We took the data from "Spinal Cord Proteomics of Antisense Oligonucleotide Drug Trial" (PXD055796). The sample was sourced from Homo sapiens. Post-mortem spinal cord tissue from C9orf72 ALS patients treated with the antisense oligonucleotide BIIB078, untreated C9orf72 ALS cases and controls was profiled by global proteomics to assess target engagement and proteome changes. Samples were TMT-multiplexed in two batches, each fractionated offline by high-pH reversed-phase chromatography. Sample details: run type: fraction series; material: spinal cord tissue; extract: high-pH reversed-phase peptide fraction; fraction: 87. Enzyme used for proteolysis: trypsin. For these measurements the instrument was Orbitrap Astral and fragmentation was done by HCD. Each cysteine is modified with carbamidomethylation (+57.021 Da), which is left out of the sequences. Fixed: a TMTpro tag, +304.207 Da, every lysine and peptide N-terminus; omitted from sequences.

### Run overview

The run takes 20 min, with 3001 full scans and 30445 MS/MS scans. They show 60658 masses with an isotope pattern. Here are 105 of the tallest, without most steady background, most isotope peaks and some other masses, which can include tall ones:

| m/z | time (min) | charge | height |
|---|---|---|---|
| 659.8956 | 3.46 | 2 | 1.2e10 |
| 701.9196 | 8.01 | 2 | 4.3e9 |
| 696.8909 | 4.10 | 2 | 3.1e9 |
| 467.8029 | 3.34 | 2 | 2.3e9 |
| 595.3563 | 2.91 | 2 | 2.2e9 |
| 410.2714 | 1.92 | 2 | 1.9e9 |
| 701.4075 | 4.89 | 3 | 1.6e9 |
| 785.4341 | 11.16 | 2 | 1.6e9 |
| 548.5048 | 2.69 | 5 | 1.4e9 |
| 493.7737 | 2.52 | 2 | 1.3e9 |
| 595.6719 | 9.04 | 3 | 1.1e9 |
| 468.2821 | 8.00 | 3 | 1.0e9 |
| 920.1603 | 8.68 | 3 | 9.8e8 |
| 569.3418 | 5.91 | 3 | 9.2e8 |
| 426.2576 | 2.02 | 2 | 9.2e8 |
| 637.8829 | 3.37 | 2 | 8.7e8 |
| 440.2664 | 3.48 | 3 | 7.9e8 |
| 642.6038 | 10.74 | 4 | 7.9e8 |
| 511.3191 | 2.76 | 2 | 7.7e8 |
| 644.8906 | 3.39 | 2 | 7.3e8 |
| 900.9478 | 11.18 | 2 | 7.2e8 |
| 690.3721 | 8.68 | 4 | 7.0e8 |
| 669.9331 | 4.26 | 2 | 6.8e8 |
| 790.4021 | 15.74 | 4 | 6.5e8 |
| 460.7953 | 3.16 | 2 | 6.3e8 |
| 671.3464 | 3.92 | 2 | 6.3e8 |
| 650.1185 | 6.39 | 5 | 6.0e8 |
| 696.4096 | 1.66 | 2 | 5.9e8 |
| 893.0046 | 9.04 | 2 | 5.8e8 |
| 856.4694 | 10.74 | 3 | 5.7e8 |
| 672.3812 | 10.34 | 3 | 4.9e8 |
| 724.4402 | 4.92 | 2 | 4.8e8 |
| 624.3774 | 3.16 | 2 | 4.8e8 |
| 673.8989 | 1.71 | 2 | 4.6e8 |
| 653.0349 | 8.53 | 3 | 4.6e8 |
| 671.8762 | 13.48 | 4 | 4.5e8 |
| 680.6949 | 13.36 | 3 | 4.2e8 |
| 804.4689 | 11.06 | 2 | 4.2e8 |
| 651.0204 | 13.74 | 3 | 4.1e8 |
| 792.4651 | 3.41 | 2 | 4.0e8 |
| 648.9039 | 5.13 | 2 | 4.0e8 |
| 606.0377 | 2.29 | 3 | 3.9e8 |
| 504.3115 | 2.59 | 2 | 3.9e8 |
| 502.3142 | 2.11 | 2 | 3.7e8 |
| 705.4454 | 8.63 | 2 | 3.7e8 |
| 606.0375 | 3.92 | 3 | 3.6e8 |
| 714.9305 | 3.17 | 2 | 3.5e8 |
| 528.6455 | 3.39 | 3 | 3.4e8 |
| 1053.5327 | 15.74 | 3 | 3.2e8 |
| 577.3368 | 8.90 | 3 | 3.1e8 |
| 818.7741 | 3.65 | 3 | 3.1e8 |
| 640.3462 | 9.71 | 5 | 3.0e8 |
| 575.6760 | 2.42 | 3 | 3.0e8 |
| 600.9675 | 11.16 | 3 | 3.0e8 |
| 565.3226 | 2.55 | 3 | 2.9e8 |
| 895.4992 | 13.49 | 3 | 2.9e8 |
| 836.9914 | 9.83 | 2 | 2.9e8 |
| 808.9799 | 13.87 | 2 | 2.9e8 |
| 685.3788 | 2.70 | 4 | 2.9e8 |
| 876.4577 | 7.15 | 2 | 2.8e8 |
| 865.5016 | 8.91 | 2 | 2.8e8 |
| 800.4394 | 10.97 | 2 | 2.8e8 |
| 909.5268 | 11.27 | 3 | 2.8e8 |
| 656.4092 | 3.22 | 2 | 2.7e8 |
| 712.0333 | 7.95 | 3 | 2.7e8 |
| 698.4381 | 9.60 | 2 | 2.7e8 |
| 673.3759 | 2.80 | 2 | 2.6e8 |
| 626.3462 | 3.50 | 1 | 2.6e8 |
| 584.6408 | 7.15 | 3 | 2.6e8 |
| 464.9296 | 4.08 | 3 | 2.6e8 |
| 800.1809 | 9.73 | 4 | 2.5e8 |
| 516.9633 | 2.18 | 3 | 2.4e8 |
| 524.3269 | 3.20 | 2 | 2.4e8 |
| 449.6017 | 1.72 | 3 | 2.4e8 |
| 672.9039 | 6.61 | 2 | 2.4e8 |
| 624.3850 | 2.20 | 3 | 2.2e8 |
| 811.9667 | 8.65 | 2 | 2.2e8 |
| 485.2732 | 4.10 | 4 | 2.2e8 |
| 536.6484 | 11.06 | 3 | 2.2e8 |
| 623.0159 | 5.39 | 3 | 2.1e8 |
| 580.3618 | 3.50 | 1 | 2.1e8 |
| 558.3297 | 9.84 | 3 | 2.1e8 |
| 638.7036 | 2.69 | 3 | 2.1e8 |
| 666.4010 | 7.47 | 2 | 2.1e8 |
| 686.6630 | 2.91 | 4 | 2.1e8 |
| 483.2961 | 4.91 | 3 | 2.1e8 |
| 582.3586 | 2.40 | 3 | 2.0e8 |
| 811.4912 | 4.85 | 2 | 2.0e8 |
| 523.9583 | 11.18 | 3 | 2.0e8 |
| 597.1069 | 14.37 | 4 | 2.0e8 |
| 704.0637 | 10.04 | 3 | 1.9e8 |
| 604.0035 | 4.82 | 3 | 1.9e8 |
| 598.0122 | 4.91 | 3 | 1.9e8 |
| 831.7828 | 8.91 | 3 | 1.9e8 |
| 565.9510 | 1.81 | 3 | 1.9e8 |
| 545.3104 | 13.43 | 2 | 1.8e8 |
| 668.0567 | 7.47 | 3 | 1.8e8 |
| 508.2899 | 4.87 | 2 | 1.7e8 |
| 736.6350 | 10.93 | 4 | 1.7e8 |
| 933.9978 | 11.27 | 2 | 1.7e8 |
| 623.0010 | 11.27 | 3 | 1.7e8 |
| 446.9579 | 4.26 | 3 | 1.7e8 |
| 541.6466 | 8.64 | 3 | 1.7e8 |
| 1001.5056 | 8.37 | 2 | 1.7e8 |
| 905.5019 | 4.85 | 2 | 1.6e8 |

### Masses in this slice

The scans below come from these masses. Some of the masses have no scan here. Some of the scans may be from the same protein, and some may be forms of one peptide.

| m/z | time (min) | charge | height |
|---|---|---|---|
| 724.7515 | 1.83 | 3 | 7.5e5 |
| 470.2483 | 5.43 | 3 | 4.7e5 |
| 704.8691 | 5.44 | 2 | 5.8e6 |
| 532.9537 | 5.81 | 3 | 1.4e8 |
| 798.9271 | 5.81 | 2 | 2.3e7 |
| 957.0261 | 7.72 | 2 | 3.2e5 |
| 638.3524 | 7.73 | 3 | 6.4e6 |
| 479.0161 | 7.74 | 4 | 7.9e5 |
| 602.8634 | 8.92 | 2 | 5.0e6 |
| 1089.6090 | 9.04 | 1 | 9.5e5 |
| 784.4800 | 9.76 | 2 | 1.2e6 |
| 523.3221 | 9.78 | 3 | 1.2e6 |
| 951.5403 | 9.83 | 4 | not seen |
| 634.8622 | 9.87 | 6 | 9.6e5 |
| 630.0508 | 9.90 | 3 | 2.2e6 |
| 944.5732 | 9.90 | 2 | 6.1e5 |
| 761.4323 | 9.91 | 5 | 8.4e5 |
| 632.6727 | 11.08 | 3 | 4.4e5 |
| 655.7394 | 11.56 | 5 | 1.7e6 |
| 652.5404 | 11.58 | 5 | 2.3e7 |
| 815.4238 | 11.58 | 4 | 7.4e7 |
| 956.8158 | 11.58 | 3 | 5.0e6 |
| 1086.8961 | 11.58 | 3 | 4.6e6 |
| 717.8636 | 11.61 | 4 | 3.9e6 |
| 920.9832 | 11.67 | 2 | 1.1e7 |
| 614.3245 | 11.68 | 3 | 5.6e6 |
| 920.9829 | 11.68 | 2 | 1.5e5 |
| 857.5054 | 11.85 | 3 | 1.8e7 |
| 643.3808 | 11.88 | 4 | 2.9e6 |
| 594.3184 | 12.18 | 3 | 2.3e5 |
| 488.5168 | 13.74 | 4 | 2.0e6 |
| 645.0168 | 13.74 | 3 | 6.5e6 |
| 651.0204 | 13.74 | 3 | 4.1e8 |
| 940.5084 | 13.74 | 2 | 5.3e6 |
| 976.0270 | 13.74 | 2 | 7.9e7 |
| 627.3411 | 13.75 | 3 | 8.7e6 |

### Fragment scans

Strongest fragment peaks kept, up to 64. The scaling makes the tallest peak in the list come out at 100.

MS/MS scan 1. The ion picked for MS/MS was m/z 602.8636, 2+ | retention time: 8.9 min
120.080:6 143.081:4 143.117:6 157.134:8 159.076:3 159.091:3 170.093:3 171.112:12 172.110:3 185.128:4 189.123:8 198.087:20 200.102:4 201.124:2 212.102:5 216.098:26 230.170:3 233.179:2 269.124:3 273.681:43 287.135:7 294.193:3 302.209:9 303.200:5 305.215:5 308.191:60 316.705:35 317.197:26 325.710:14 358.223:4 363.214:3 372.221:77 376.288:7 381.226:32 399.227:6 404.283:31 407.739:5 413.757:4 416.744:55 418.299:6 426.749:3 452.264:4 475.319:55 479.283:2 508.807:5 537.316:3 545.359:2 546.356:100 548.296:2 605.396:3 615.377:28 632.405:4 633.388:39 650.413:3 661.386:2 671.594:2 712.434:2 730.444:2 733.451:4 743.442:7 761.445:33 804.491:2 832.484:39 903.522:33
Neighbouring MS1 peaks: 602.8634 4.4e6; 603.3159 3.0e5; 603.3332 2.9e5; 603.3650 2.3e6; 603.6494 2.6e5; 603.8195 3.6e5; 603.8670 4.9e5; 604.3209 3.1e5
Annotation:
143.081 → int(AA)
157.134 → int(AL-CO)
159.076 → int(AS)
171.112 → y2-H2O
185.128 → int(AL)
189.123 → y2
198.087 → int(SQ-H2O)
200.102 → int(QA)
216.098 → int(SQ)
269.124 → int(ASQ-H2O)
287.135 → int(ASQ)
302.209 → y3
305.215 → intact tag
376.288 → a1
404.283 → b1
475.319 → b2
546.356 → b3
605.396 → a4
615.377 → b4-H2O
633.388 → b4
733.451 → a5
743.442 → b5-H2O
761.445 → b5
804.491 → a6
832.484 → b6
903.522 → b7
Interpretation: VAASQAALGL (near certain)

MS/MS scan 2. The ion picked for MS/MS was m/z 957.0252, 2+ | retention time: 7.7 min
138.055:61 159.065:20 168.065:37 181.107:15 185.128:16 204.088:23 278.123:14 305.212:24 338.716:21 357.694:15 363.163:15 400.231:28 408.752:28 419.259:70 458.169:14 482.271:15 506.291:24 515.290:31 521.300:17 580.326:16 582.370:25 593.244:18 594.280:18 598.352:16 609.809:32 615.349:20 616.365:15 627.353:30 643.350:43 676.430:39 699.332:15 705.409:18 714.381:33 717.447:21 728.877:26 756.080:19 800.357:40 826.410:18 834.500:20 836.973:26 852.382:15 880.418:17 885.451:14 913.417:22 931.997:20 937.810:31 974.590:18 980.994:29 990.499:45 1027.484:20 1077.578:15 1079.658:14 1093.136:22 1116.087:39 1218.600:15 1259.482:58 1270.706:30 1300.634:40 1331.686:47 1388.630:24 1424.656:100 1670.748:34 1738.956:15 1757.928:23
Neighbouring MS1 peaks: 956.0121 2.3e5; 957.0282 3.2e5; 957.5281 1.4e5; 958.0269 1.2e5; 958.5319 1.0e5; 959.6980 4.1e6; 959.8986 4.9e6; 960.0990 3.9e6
Annotation:
419.259 → b1
506.291 → b2
582.370 → y2
609.809 → b8++
615.349 → a3
627.353 → y8-NH3++
643.350 → b3
714.381 → b4
826.410 → b5-NH3
990.499 → b6
1218.600 → b8
1270.706 → y8
1331.686 → b9
Interpretation: NSHAEFLDIMK (near certain)

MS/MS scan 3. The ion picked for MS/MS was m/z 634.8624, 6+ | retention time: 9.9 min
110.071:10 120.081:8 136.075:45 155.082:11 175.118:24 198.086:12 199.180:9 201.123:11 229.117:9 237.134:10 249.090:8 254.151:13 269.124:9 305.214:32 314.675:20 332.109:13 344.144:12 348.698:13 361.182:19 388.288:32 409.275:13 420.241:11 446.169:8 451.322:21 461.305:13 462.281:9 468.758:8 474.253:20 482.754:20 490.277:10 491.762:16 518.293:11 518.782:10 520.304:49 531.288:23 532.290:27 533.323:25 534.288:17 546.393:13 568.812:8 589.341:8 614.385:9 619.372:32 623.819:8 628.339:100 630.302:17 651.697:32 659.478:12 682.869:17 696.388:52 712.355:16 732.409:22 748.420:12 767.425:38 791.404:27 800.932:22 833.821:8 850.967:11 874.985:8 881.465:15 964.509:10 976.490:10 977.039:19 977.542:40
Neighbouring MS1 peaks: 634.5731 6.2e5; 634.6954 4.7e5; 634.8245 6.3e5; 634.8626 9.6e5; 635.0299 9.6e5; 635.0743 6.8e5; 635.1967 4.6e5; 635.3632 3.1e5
Annotation:
110.071 → H immonium
254.151 → int(PGV)
305.214 → intact tag
332.109 → int(TDD)
344.144 → int(DDL)
451.322 → y1
490.277 → int(PGVVH)
520.304 → b2
534.288 → y11+++
568.812 → y7++
589.341 → int(PGVVHV)
619.372 → b3
651.697 → y15+++
659.478 → int(ILK)
682.869 → y9++
732.409 → y10++
748.420 → b4
800.932 → y11++
964.509 → b6
977.039 → y15++
977.542 → y15++ isotope
Interpretation: SQVETDDLILKPGVVHVIDVDRGEEK isolated at M+1 (very likely)

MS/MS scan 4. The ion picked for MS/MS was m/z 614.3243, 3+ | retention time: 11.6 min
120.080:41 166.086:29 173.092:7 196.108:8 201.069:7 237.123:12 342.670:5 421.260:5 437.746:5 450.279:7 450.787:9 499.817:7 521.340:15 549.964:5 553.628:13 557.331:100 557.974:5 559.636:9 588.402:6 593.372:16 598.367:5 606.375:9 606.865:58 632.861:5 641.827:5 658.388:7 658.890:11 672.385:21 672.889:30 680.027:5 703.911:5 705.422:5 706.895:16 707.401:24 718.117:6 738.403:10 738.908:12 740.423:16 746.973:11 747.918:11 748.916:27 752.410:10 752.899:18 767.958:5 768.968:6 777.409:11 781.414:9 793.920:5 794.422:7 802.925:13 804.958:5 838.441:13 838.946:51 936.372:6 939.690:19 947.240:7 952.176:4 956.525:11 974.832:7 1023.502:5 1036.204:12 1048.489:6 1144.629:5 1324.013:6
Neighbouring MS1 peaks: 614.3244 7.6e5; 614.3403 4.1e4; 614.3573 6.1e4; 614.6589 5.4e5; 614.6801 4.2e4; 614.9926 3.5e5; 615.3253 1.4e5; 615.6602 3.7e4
Annotation:
120.080 → F immonium
166.086 → y1
237.123 → y2
450.279 → b5++
499.817 → b6++
557.331 → b7++
606.865 → b8++
672.385 → b9++
672.889 → b9++ isotope
793.920 → b11-H2O++
794.422 → b11-H2O++ isotope
802.925 → b11++
838.441 → b12++
Interpretation: LVRPEVDVMCTAF (near certain)

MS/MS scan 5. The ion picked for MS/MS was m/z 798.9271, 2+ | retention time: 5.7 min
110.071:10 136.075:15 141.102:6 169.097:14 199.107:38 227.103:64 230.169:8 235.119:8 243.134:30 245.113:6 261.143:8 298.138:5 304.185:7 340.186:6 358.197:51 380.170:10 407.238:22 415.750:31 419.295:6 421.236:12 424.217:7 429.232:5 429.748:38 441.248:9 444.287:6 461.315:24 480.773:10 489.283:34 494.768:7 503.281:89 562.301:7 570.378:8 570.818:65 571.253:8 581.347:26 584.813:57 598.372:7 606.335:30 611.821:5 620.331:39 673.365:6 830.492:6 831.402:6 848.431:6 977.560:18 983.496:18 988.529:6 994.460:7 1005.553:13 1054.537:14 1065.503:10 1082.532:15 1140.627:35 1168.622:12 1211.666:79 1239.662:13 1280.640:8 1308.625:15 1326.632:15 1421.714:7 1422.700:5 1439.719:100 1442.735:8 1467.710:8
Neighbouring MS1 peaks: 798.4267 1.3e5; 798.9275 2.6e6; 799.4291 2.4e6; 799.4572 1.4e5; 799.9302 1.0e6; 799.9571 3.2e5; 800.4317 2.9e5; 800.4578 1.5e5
Annotation:
110.071 → H immonium
136.075 → Y immonium
243.134 → y2-H2O
261.143 → y2
298.138 → int(APE)
340.186 → y3-H2O
358.197 → y3
429.232 → y4
461.315 → b1
494.768 → b5-NH3++
503.281 → b5++
570.378 → a2
571.253 → int(PYFY)
581.347 → b2-NH3
584.813 → b6++
598.372 → b2
611.821 → b7-NH3++
620.331 → b7++
977.560 → a5
988.529 → b5-NH3
1005.553 → b5
1140.627 → a6
1168.622 → b6
1211.666 → a7
1239.662 → b7
Interpretation: RHPYFYAPEL (near certain)

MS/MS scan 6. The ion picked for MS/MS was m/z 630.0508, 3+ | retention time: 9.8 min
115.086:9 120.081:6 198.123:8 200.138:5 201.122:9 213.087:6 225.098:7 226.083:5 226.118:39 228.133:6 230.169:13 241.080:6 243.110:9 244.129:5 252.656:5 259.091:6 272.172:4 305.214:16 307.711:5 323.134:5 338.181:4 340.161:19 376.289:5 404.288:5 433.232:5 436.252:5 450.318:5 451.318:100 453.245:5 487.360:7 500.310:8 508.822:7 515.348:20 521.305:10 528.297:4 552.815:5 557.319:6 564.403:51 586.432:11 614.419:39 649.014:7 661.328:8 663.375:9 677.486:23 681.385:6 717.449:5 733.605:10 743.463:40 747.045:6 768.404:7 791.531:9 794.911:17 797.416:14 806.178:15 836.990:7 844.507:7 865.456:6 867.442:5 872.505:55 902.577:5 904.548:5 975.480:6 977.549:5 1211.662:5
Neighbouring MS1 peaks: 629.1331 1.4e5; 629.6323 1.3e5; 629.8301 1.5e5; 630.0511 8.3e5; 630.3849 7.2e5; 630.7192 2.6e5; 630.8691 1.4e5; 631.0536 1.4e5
Annotation:
198.123 → int(PQ-CO)
200.138 → int(NL-CO)
226.118 → int(PQ)
228.133 → int(NL)
241.080 → int(EE-H2O)
243.110 → int(QN)
259.091 → int(EE)
305.214 → intact tag
340.161 → int(PQN)
451.318 → y1
453.245 → int(PQNL)
487.360 → a2
500.310 → y6-NH3++
508.822 → y6++
515.348 → b2
564.403 → y2
586.432 → a3
614.419 → b3
677.486 → y3
743.463 → b4
791.531 → y4
844.507 → a5
872.505 → b5
1211.662 → b8
Interpretation: PLVEEPQNLIK (near certain)

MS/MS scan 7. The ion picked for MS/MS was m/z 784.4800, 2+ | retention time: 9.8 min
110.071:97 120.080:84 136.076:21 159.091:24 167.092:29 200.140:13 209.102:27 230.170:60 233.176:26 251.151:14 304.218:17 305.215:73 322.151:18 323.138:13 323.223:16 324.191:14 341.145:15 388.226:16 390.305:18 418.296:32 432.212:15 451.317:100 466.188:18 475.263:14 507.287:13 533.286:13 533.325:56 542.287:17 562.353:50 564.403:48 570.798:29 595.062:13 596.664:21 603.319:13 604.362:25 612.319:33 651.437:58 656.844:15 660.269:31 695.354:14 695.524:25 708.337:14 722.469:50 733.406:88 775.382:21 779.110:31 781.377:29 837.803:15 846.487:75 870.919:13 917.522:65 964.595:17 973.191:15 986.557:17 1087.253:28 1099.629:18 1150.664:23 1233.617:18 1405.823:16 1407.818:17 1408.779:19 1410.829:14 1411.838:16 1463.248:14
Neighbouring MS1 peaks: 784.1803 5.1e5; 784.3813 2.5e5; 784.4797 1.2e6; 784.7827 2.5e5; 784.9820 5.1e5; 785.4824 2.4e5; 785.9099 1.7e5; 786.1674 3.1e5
Annotation:
305.215 → intact tag
390.305 → a1
418.296 → b1
451.317 → y1
533.325 → b2
564.403 → y2
604.362 → b3
651.437 → y3
722.469 → y4
733.406 → b4
846.487 → b5
917.522 → b6
964.595 → y6
986.557 → b7-H2O
1099.629 → b8-H2O
1150.664 → y8
Interpretation: IDAEIASLK (near certain)

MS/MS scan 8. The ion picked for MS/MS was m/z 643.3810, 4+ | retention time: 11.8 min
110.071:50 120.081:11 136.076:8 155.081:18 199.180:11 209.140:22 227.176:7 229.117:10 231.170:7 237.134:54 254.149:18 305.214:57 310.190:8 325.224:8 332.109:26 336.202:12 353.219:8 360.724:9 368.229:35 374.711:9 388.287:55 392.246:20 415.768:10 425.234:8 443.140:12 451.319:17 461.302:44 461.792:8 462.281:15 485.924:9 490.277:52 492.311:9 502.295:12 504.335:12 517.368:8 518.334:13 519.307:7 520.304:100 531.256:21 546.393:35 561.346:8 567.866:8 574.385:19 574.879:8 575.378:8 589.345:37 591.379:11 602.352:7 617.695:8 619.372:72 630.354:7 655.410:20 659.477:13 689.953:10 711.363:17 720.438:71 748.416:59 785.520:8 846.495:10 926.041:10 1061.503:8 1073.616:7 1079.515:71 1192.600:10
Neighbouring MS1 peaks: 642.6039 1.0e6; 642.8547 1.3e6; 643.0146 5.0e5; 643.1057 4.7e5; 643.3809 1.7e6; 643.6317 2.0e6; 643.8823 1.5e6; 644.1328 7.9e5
Annotation:
110.071 → H immonium
155.081 → int(PG)
199.180 → int(LI-CO)
209.140 → int(VH-CO)
227.176 → int(LI)
229.117 → int(VE)
231.170 → y2
237.134 → int(VH)
254.149 → int(PGV)
305.214 → intact tag
332.109 → int(TDD)
336.202 → int(VVH)
353.219 → int(PGVV)
360.724 → y7++
368.229 → y3
392.246 → b1
490.277 → int(PGVVH)
492.311 → a2
502.295 → b2-H2O
520.304 → b2
546.393 → int(LK)
589.345 → int(PGVVHV)
591.379 → a3
602.352 → b3-NH3
619.372 → b3
659.477 → int(ILK)
689.953 → y10++
720.438 → y7
748.416 → b4
926.041 → b11++
1061.503 → b7-H2O
1079.515 → b7
1192.600 → b8
Interpretation: SQVETDDLILKPGVVHVI (near certain)

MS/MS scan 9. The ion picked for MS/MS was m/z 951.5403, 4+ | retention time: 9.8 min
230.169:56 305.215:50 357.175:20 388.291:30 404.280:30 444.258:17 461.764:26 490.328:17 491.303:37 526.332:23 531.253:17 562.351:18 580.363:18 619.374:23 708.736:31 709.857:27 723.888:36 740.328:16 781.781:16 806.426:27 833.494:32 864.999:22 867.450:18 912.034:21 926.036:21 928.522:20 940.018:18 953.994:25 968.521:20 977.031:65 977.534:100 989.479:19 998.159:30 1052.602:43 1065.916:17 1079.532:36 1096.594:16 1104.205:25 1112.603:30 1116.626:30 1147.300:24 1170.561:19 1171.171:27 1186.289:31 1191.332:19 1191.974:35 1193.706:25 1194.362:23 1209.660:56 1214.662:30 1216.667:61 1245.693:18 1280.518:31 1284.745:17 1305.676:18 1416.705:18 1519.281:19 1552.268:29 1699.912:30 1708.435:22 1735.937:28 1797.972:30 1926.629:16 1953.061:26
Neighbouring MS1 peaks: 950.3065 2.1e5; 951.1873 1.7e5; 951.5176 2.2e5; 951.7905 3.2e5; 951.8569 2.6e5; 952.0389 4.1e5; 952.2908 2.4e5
Compared with scan 8, the neutral mass is about 1232.64 Da heavier. Recurring here: scan 8's b3, b7 and b11++. Shifted by that mass, divided by the ion's charge: scan 8's y7 to 1953.061 (y15 here), y7++ to 977.031 (y15++ here).
Annotation:
305.215 → intact tag
357.175 → int(QVE)
461.764 → y5++
562.351 → y2-H2O
580.363 → y2
619.374 → b3
723.888 → y10-NH3++
833.494 → y17+++
926.036 → b11++
928.522 → y14++
968.521 → y15-NH3++
977.031 → y15++
977.534 → y15++ isotope
1052.602 → b14++
1079.532 → b7
1305.676 → b9
1699.912 → y12
1953.061 → y15
Interpretation: SQVETDDLILKPGVVHVIDVDRGEEK (very likely)

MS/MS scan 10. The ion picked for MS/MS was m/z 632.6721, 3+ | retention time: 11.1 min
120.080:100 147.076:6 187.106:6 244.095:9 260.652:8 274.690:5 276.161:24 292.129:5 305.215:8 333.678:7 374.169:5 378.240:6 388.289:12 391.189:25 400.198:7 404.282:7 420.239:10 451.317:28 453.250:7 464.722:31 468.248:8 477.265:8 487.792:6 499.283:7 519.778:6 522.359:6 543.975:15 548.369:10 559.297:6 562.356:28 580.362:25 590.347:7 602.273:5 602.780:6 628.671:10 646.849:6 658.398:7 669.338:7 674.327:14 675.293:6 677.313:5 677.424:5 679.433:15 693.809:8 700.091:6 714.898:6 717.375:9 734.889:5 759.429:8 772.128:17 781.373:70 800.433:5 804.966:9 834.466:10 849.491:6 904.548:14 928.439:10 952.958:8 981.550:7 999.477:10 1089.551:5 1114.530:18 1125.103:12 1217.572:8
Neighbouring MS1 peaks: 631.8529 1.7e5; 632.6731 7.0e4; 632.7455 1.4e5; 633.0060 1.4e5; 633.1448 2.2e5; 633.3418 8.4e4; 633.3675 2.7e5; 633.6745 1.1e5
Annotation:
120.080 → F immonium
305.215 → intact tag
404.282 → b1
451.317 → y1
562.356 → y2-H2O
580.362 → y2
679.433 → y3
717.375 → b4-CH4SO
781.373 → b4
928.439 → b5
999.477 → b6
1217.572 → b8
Interpretation: VM[Oxidation]DDFAAFVEK (near certain)

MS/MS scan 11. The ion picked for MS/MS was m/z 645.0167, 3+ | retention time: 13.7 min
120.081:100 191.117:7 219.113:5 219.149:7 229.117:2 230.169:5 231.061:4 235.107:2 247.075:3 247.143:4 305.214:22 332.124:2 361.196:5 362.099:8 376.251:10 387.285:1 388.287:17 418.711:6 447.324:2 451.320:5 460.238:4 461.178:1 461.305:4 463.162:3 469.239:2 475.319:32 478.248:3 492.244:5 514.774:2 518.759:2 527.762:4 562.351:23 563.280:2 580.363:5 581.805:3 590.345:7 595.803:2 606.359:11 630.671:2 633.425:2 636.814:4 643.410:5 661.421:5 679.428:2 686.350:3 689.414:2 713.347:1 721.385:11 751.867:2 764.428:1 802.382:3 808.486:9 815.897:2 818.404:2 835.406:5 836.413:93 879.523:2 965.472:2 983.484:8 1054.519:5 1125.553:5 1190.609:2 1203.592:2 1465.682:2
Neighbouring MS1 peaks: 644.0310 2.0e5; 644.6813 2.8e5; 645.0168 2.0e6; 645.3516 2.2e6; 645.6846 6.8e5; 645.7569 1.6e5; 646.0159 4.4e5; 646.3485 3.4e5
Annotation: none made
Interpretation: none found

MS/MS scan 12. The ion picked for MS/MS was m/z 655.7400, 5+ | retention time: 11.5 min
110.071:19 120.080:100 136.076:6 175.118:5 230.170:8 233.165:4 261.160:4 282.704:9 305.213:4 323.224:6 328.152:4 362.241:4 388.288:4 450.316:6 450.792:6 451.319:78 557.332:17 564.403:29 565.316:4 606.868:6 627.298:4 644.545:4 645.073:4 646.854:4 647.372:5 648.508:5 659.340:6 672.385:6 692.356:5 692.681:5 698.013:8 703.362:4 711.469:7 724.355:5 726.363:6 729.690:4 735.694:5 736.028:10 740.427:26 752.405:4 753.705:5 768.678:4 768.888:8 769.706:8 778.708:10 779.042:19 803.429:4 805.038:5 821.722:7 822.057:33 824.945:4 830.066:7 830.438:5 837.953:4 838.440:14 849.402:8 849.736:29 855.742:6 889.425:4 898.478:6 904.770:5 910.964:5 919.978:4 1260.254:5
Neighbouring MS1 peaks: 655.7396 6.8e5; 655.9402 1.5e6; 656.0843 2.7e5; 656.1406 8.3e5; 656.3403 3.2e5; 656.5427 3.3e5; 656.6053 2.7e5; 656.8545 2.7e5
Annotation:
110.071 → H immonium
120.080 → F immonium
233.165 → int(FL-CO)
261.160 → int(FL)
282.704 → y2++
305.213 → intact tag
451.319 → y1
557.332 → b7++
564.403 → y2
606.868 → b8++
659.340 → b14+++
711.469 → y3
735.694 → b16+++
736.028 → b16+++ isotope
778.708 → b17+++
779.042 → b17+++ isotope
821.722 → b18+++
910.964 → b13-H2O++
919.978 → b13++
Interpretation: LVRPEVDVM[Oxidation]CTAFHDNEETFLK (likely) / LVRPEVDVMCTAFH[Oxidation]DNEETFLK (long shot)
Localization is not certain.

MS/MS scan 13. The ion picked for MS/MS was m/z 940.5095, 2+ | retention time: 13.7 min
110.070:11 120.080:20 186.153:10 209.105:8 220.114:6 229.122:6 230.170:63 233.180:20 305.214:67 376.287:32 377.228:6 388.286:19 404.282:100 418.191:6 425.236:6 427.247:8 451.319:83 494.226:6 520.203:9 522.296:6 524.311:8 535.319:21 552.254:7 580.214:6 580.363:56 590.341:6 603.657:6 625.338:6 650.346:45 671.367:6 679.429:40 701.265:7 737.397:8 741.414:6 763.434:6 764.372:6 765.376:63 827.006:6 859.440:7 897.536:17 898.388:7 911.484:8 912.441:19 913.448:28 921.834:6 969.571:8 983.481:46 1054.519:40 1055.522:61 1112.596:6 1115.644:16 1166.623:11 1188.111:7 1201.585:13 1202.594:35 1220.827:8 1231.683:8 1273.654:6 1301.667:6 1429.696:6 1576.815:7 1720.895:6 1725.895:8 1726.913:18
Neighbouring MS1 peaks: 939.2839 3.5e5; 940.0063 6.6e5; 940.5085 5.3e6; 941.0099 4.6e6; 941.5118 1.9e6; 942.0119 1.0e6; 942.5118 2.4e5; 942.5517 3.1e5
Compared with scan 10, this peptide measures about 15.99 Da lighter. Recurring here: that scan's b1, y1, y2 and y3. Moved by the same mass: scan 10's b4 to 765.376, b5 to 912.441, b6 to 983.481, b8 to 1201.585.
Annotation:
120.080 → F immonium
305.214 → intact tag
376.287 → a1
404.282 → b1
451.319 → y1
535.319 → b2
580.363 → y2
650.346 → b3
679.429 → y3
765.376 → b4
897.536 → y5
912.441 → b5
983.481 → b6
1054.519 → b7
1115.644 → y7
1201.585 → b8
1429.696 → b10
Interpretation: VMDDFAAFVEK (near certain)

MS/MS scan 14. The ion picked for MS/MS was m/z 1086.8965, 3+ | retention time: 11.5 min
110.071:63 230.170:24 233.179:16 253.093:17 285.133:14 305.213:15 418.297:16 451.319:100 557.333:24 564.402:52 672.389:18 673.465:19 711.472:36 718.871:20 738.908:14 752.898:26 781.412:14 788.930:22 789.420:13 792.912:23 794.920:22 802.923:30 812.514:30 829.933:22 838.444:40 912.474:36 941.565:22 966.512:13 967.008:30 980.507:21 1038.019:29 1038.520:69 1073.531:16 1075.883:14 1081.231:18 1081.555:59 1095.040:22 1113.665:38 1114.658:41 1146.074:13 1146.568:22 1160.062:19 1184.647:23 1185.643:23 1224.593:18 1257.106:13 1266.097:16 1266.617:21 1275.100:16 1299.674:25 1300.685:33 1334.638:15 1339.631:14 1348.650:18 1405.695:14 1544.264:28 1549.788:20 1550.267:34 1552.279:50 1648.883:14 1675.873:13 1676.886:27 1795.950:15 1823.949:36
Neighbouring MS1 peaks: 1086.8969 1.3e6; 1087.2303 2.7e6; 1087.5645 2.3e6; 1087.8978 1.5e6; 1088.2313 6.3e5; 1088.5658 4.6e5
Against scan 4, this peptide measures about 1417.72 Da heavier. The peaks in common include that scan's b7++, b9++, b11++ and b12++.
Annotation:
110.071 → H immonium
253.093 → int(HD)
285.133 → int(FH)
305.213 → intact tag
418.297 → b1
451.319 → y1
557.333 → b7++
564.402 → y2
672.389 → b9++
673.465 → b3
711.472 → y3
718.871 → y9++
802.923 → b11++
812.514 → y4
829.933 → b12-NH3++
838.444 → b12++
941.565 → y5
980.507 → b14++
1038.019 → b15++
1038.520 → b15++ isotope
1081.231 → precursor-NH3+++
1095.040 → b16++
1113.665 → b7
1184.647 → y7
1185.643 → y7 isotope
1266.097 → b19-NH3++
1299.674 → y8
1300.685 → y8 isotope
1339.631 → b20-NH3++
1675.873 → b12
Interpretation: LVRPEVDVMCTAFHDNEETFLK (near certain)

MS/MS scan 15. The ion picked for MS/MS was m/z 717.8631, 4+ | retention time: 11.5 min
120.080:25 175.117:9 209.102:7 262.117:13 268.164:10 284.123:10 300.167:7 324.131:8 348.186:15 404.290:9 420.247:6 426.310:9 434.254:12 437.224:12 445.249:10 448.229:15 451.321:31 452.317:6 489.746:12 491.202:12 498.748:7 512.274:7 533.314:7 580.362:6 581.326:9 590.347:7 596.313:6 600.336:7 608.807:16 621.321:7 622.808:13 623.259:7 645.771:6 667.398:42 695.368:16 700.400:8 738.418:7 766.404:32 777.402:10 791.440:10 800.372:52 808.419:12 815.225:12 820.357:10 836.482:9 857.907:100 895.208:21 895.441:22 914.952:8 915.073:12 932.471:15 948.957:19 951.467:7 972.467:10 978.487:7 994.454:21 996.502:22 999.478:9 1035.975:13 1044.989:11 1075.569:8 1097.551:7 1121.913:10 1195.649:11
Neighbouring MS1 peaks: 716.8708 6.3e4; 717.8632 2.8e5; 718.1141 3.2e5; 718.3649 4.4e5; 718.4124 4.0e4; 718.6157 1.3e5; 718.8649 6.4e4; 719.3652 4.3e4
Annotation:
120.080 → F immonium
209.102 → int(HA)
262.117 → int(FN)
324.131 → int(HAD)
434.254 → b1
451.321 → y1
512.274 → y6-H2O++
580.362 → y2
581.326 → b2
667.398 → y3
695.368 → b3
766.404 → b4
857.907 → b12++
895.441 → b5
978.487 → b6-H2O
994.454 → b14++
996.502 → b6
1035.975 → b15-H2O++
1044.989 → b15++
Interpretation: EFNAETFTFHADICTLSEK (near certain)

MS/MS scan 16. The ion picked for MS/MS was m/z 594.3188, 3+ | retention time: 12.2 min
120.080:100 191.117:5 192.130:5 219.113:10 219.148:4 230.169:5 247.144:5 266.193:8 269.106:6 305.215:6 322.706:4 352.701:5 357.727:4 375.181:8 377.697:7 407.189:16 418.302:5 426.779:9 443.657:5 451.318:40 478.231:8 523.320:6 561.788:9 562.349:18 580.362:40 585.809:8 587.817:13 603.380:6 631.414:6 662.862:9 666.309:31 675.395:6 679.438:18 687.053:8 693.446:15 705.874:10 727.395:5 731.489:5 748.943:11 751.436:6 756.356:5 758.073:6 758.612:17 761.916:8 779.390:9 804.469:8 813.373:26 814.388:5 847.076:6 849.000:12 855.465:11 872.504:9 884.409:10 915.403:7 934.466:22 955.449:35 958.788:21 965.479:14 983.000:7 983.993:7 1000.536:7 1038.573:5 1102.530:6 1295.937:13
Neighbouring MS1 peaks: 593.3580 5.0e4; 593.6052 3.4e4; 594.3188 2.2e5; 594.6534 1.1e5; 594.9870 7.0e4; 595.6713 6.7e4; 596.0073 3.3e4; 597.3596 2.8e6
Compared with scan 13, this peptide measures about 99.07 Da lighter. Shared peaks include scan 13's y1, y2 and y3. Shifted by that mass: scan 13's b4 to 666.309 (b3 here), b5 to 813.373 (b4 here), b6 to 884.409 (b5 here), b7 to 955.449 (b6 here), b8 to 1102.530 (b7 here).
Annotation:
120.080 → F immonium
191.117 → int(FA-CO)
219.113 → int(FA)
219.148 → int(FV-CO)
247.144 → int(FV)
305.215 → intact tag
451.318 → y1
562.349 → y2-H2O
580.362 → y2
666.309 → b3
679.438 → y3
813.373 → b4
884.409 → b5
955.449 → b6
1102.530 → b7
Interpretation: MDDFAAFVEK (near certain)

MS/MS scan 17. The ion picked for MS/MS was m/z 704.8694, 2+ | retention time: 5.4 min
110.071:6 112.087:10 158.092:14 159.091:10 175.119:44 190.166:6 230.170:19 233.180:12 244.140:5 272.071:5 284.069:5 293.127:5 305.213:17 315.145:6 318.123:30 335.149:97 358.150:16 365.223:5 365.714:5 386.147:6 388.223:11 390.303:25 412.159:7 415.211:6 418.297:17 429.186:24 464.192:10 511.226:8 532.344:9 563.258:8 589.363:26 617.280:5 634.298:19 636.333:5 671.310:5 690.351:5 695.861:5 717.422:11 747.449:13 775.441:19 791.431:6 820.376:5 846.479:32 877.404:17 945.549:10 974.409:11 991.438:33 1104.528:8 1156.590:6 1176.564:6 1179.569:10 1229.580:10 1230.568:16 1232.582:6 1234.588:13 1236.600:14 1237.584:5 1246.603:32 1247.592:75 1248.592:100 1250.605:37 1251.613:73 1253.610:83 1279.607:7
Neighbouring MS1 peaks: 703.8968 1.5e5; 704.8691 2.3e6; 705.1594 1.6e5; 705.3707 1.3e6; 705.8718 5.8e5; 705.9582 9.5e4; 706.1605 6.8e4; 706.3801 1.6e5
Annotation:
112.087 → R-NH3 immonium
158.092 → y1-NH3
159.091 → W immonium
175.119 → y1
305.213 → intact tag
315.145 → int(GWA)
318.123 → y2-NH3
335.149 → y2
358.150 → int(NGW)
390.303 → a1
418.297 → b1
429.186 → int(NGWA)
464.192 → y3
532.344 → b2
563.258 → y4
589.363 → b3
634.298 → y5
695.861 → precursor-H2O++
747.449 → a4
775.441 → b4
820.376 → y6
846.479 → b5
877.404 → y7
945.549 → b6
974.409 → y8-NH3
991.438 → y8
Interpretation: INGWAVECR (near certain)

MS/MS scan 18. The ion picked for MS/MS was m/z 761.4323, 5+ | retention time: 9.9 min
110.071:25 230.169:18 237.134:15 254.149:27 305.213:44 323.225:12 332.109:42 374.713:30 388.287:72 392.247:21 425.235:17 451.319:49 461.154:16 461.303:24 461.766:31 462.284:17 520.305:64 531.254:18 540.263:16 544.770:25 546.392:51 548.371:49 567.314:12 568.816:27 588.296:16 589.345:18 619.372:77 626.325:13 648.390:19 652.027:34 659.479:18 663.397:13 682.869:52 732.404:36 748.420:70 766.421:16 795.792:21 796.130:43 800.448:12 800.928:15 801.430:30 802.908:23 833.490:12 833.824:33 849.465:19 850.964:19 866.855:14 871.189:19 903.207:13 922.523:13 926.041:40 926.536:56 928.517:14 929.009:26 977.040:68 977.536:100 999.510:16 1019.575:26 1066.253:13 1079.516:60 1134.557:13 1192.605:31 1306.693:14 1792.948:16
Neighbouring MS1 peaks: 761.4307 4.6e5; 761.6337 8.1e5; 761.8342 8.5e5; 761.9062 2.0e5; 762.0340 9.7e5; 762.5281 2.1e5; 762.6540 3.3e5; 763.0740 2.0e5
The same neutral mass as scan 9, in a different charge state and at about the same time. The peaks in common include that scan's b3, b7, b11++, y5++, y14++, y15++ and y17+++.
Annotation:
110.071 → H immonium
237.134 → int(VH)
254.149 → int(PGV)
305.213 → intact tag
332.109 → int(TDD)
374.713 → y4-H2O++
392.247 → b1
451.319 → y1
461.154 → int(ETDD)
461.766 → y5++
520.305 → b2
546.392 → int(LK)
567.314 → y12+++
568.816 → y7++
589.345 → int(PGVVHV)
619.372 → b3
626.325 → y8++
659.479 → int(ILK)
682.869 → y9++
732.404 → y10++
748.420 → b4
766.421 → y4
795.792 → y16+++
796.130 → y16+++ isotope
800.928 → y11++
833.490 → y17+++
833.824 → y17+++ isotope
849.465 → b5
871.189 → y18+++
922.523 → y5
926.041 → b11++
926.536 → b11++ isotope
928.517 → y14++
977.040 → y15++
977.536 → y15++ isotope
1079.516 → b7
1192.605 → b8
Interpretation: SQVETDDLILKPGVVHVIDVDRGEEK (near certain)

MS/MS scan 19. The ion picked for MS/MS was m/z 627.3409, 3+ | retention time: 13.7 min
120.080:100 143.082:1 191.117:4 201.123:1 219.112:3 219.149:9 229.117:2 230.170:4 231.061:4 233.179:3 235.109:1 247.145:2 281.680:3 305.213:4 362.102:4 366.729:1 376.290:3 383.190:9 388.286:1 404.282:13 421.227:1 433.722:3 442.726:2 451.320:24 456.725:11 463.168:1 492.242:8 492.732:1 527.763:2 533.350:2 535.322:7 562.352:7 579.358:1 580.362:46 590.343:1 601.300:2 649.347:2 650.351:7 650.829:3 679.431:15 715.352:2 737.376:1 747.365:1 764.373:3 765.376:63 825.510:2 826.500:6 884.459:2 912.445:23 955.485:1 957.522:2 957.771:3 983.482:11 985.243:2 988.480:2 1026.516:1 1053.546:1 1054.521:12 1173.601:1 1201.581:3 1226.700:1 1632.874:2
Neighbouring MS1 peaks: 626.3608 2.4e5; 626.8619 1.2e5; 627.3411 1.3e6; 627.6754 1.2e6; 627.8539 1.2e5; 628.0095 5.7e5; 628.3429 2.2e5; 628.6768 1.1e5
The same neutral mass as scan 13, in a different charge state and at about the same time. The peaks in common include scan 13's b4, b5, b6, b7, b8, y1, y2 and y3.
Annotation:
120.080 → F immonium
143.082 → int(AA)
191.117 → int(FA-CO)
201.123 → int(VE-CO)
219.112 → int(FA)
219.149 → int(FV-CO)
229.117 → int(VE)
231.061 → int(DD)
247.145 → int(FV)
281.680 → y2-H2O++
305.213 → intact tag
362.102 → int(MDD)
376.290 → a1
404.282 → b1
451.320 → y1
535.322 → b2
562.352 → y2-H2O
580.362 → y2
650.351 → b3
679.431 → y3
747.365 → b4-H2O
765.376 → b4
826.500 → y4
912.445 → b5
955.485 → a6
983.482 → b6
1054.521 → b7
1201.581 → b8
Interpretation: VMDDFAAFVEK (near certain)

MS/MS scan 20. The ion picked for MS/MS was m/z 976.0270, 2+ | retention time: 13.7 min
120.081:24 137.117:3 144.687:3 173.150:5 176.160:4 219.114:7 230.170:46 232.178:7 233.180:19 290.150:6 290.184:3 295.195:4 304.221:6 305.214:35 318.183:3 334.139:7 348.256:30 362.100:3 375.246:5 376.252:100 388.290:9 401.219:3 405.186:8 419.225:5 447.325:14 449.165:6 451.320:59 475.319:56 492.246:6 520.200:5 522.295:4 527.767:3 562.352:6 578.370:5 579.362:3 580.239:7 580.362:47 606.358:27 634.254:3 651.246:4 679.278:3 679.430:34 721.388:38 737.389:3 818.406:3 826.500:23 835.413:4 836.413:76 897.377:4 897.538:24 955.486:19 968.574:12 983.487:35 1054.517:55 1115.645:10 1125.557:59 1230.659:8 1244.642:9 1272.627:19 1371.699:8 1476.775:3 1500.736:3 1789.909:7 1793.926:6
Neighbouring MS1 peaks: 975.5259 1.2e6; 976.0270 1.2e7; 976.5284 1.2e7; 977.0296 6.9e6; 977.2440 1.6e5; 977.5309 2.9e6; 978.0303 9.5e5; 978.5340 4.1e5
Compared with scan 13, this peptide measures about 71.04 Da heavier. The two peak together, so the shorter may have broken off the longer in the ion source. The peaks in common include scan 13's y1, y2, y3, y5 and y7. Moved by the same mass: that scan's b1 to 475.319 (b2 here), b2 to 606.358 (b3 here), b3 to 721.388 (b4 here), b4 to 836.413 (b5 here), b5 to 983.487 (b6 here).
Annotation:
120.081 → F immonium
219.114 → int(FA)
290.150 → int(FAA)
305.214 → intact tag
318.183 → int(AFV)
334.139 → int(DFA)
348.256 → a1
362.100 → int(MDD)
376.252 → b1
447.325 → a2
449.165 → int(DDFA)
451.320 → y1
475.319 → b2
562.352 → y2-H2O
578.370 → a3
580.362 → y2
606.358 → b3
679.430 → y3
721.388 → b4
818.406 → b5-H2O
826.500 → y4
836.413 → b5
897.538 → y5
955.486 → a6
968.574 → y6
983.487 → b6
1054.517 → b7
1115.645 → y7
1125.557 → b8
1230.659 → y8
1272.627 → b9
1371.699 → b10
1500.736 → b11
Interpretation: AVMDDFAAFVEK (near certain)

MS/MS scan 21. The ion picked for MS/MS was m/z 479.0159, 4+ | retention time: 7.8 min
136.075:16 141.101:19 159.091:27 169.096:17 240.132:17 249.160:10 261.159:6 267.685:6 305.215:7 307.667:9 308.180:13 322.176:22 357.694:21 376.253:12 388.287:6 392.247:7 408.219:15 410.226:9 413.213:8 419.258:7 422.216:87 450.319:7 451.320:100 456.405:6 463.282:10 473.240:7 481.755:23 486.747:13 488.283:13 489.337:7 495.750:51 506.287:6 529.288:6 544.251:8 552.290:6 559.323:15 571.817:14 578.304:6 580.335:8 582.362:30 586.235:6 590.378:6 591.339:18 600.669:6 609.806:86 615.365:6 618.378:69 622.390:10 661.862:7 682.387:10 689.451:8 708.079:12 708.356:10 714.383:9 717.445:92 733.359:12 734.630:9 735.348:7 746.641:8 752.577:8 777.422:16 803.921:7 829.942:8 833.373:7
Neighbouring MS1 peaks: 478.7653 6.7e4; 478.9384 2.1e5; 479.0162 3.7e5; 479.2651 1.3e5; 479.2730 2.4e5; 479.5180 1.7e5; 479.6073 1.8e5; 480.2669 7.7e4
The same neutral mass as scan 2, at another charge and at about the same time. The peaks in common include scan 2's b1, b2, b4, b8++ and y2.
Annotation:
261.159 → int(FL)
305.215 → intact tag
322.176 → b3++
357.694 → b4++
413.213 → b5-H2O++
419.258 → b1
422.216 → b5++
451.320 → y1
473.240 → int(LDIM)
486.747 → b6-H2O++
495.750 → b6++
506.287 → b2
552.290 → b7++
582.362 → y2
609.806 → b8++
714.383 → b4
Interpretation: NSHAEFLDIMK (near certain)

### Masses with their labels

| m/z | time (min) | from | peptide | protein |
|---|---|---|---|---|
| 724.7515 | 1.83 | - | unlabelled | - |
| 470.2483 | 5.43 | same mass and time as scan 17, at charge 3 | INGWAVECR | PCCA |
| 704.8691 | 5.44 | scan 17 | INGWAVECR | PCCA |
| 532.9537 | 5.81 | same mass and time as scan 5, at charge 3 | RHPYFYAPEL | ALB |
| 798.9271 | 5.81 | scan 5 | RHPYFYAPEL | ALB |
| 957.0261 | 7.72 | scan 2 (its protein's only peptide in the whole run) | NSHAEFLDIMK | TATDN1 (rests on one peptide) |
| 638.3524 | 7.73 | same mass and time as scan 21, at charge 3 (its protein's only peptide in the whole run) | NSHAEFLDIMK | TATDN1 (rests on one peptide) |
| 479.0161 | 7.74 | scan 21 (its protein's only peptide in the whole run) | NSHAEFLDIMK | TATDN1 (rests on one peptide) |
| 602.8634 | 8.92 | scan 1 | VAASQAALGL | ALB |
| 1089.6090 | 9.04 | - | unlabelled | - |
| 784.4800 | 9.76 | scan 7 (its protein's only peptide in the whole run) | IDAEIASLK | CCDC90B (rests on one peptide) |
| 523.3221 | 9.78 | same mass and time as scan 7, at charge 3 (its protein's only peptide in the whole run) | IDAEIASLK | CCDC90B (rests on one peptide) |
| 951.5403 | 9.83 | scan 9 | SQVETDDLILKPGVVHVIDVDRGEEK | AQP4 |
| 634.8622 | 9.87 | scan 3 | SQVETDDLILKPGVVHVIDVDRGEEK isolated at M+1 | AQP4 |
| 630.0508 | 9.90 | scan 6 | PLVEEPQNLIK | ALB |
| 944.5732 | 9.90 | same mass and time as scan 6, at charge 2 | PLVEEPQNLIK | ALB |
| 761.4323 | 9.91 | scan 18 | SQVETDDLILKPGVVHVIDVDRGEEK | AQP4 |
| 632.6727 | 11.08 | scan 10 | VM[Oxidation]DDFAAFVEK | ALB |
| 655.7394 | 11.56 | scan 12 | LVRPEVDVM[Oxidation]CTAFHDNEETFLK (site uncertain) | ALB |
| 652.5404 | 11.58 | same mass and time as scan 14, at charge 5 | LVRPEVDVMCTAFHDNEETFLK | ALB |
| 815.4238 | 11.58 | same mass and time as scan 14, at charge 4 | LVRPEVDVMCTAFHDNEETFLK | ALB |
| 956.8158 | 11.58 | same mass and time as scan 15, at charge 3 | EFNAETFTFHADICTLSEK | ALB |
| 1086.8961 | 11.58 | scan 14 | LVRPEVDVMCTAFHDNEETFLK | ALB |
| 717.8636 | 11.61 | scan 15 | EFNAETFTFHADICTLSEK | ALB |
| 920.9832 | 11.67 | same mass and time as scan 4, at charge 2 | LVRPEVDVMCTAF | ALB |
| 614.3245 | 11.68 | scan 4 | LVRPEVDVMCTAF | ALB |
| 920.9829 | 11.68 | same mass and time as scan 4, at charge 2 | LVRPEVDVMCTAF | ALB |
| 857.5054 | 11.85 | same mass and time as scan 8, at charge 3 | SQVETDDLILKPGVVHVI | AQP4 |
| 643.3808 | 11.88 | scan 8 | SQVETDDLILKPGVVHVI | AQP4 |
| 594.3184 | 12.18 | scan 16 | MDDFAAFVEK | ALB |
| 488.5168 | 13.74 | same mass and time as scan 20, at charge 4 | AVMDDFAAFVEK | ALB |
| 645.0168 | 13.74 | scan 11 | unlabelled | - |
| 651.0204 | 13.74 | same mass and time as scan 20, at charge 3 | AVMDDFAAFVEK | ALB |
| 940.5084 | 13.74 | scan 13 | VMDDFAAFVEK | ALB |
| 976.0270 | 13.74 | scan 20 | AVMDDFAAFVEK | ALB |
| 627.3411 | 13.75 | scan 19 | VMDDFAAFVEK | ALB |

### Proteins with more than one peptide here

- Scans 1, 4, 5, 6, 10, 12, 13, 14, 15, 16, 19 and 20: 9 peptides of Albumin (ALB, P02768). These scans cover residues 139-160, 169-178, 403-413, 525-543, 570-581 and 600-609 of its 609 residues.
- Scans 3, 8, 9 and 18: 2 peptides of Aquaporin-4 (AQP4, P55087). These scans cover residues 285-310 of its 323 residues.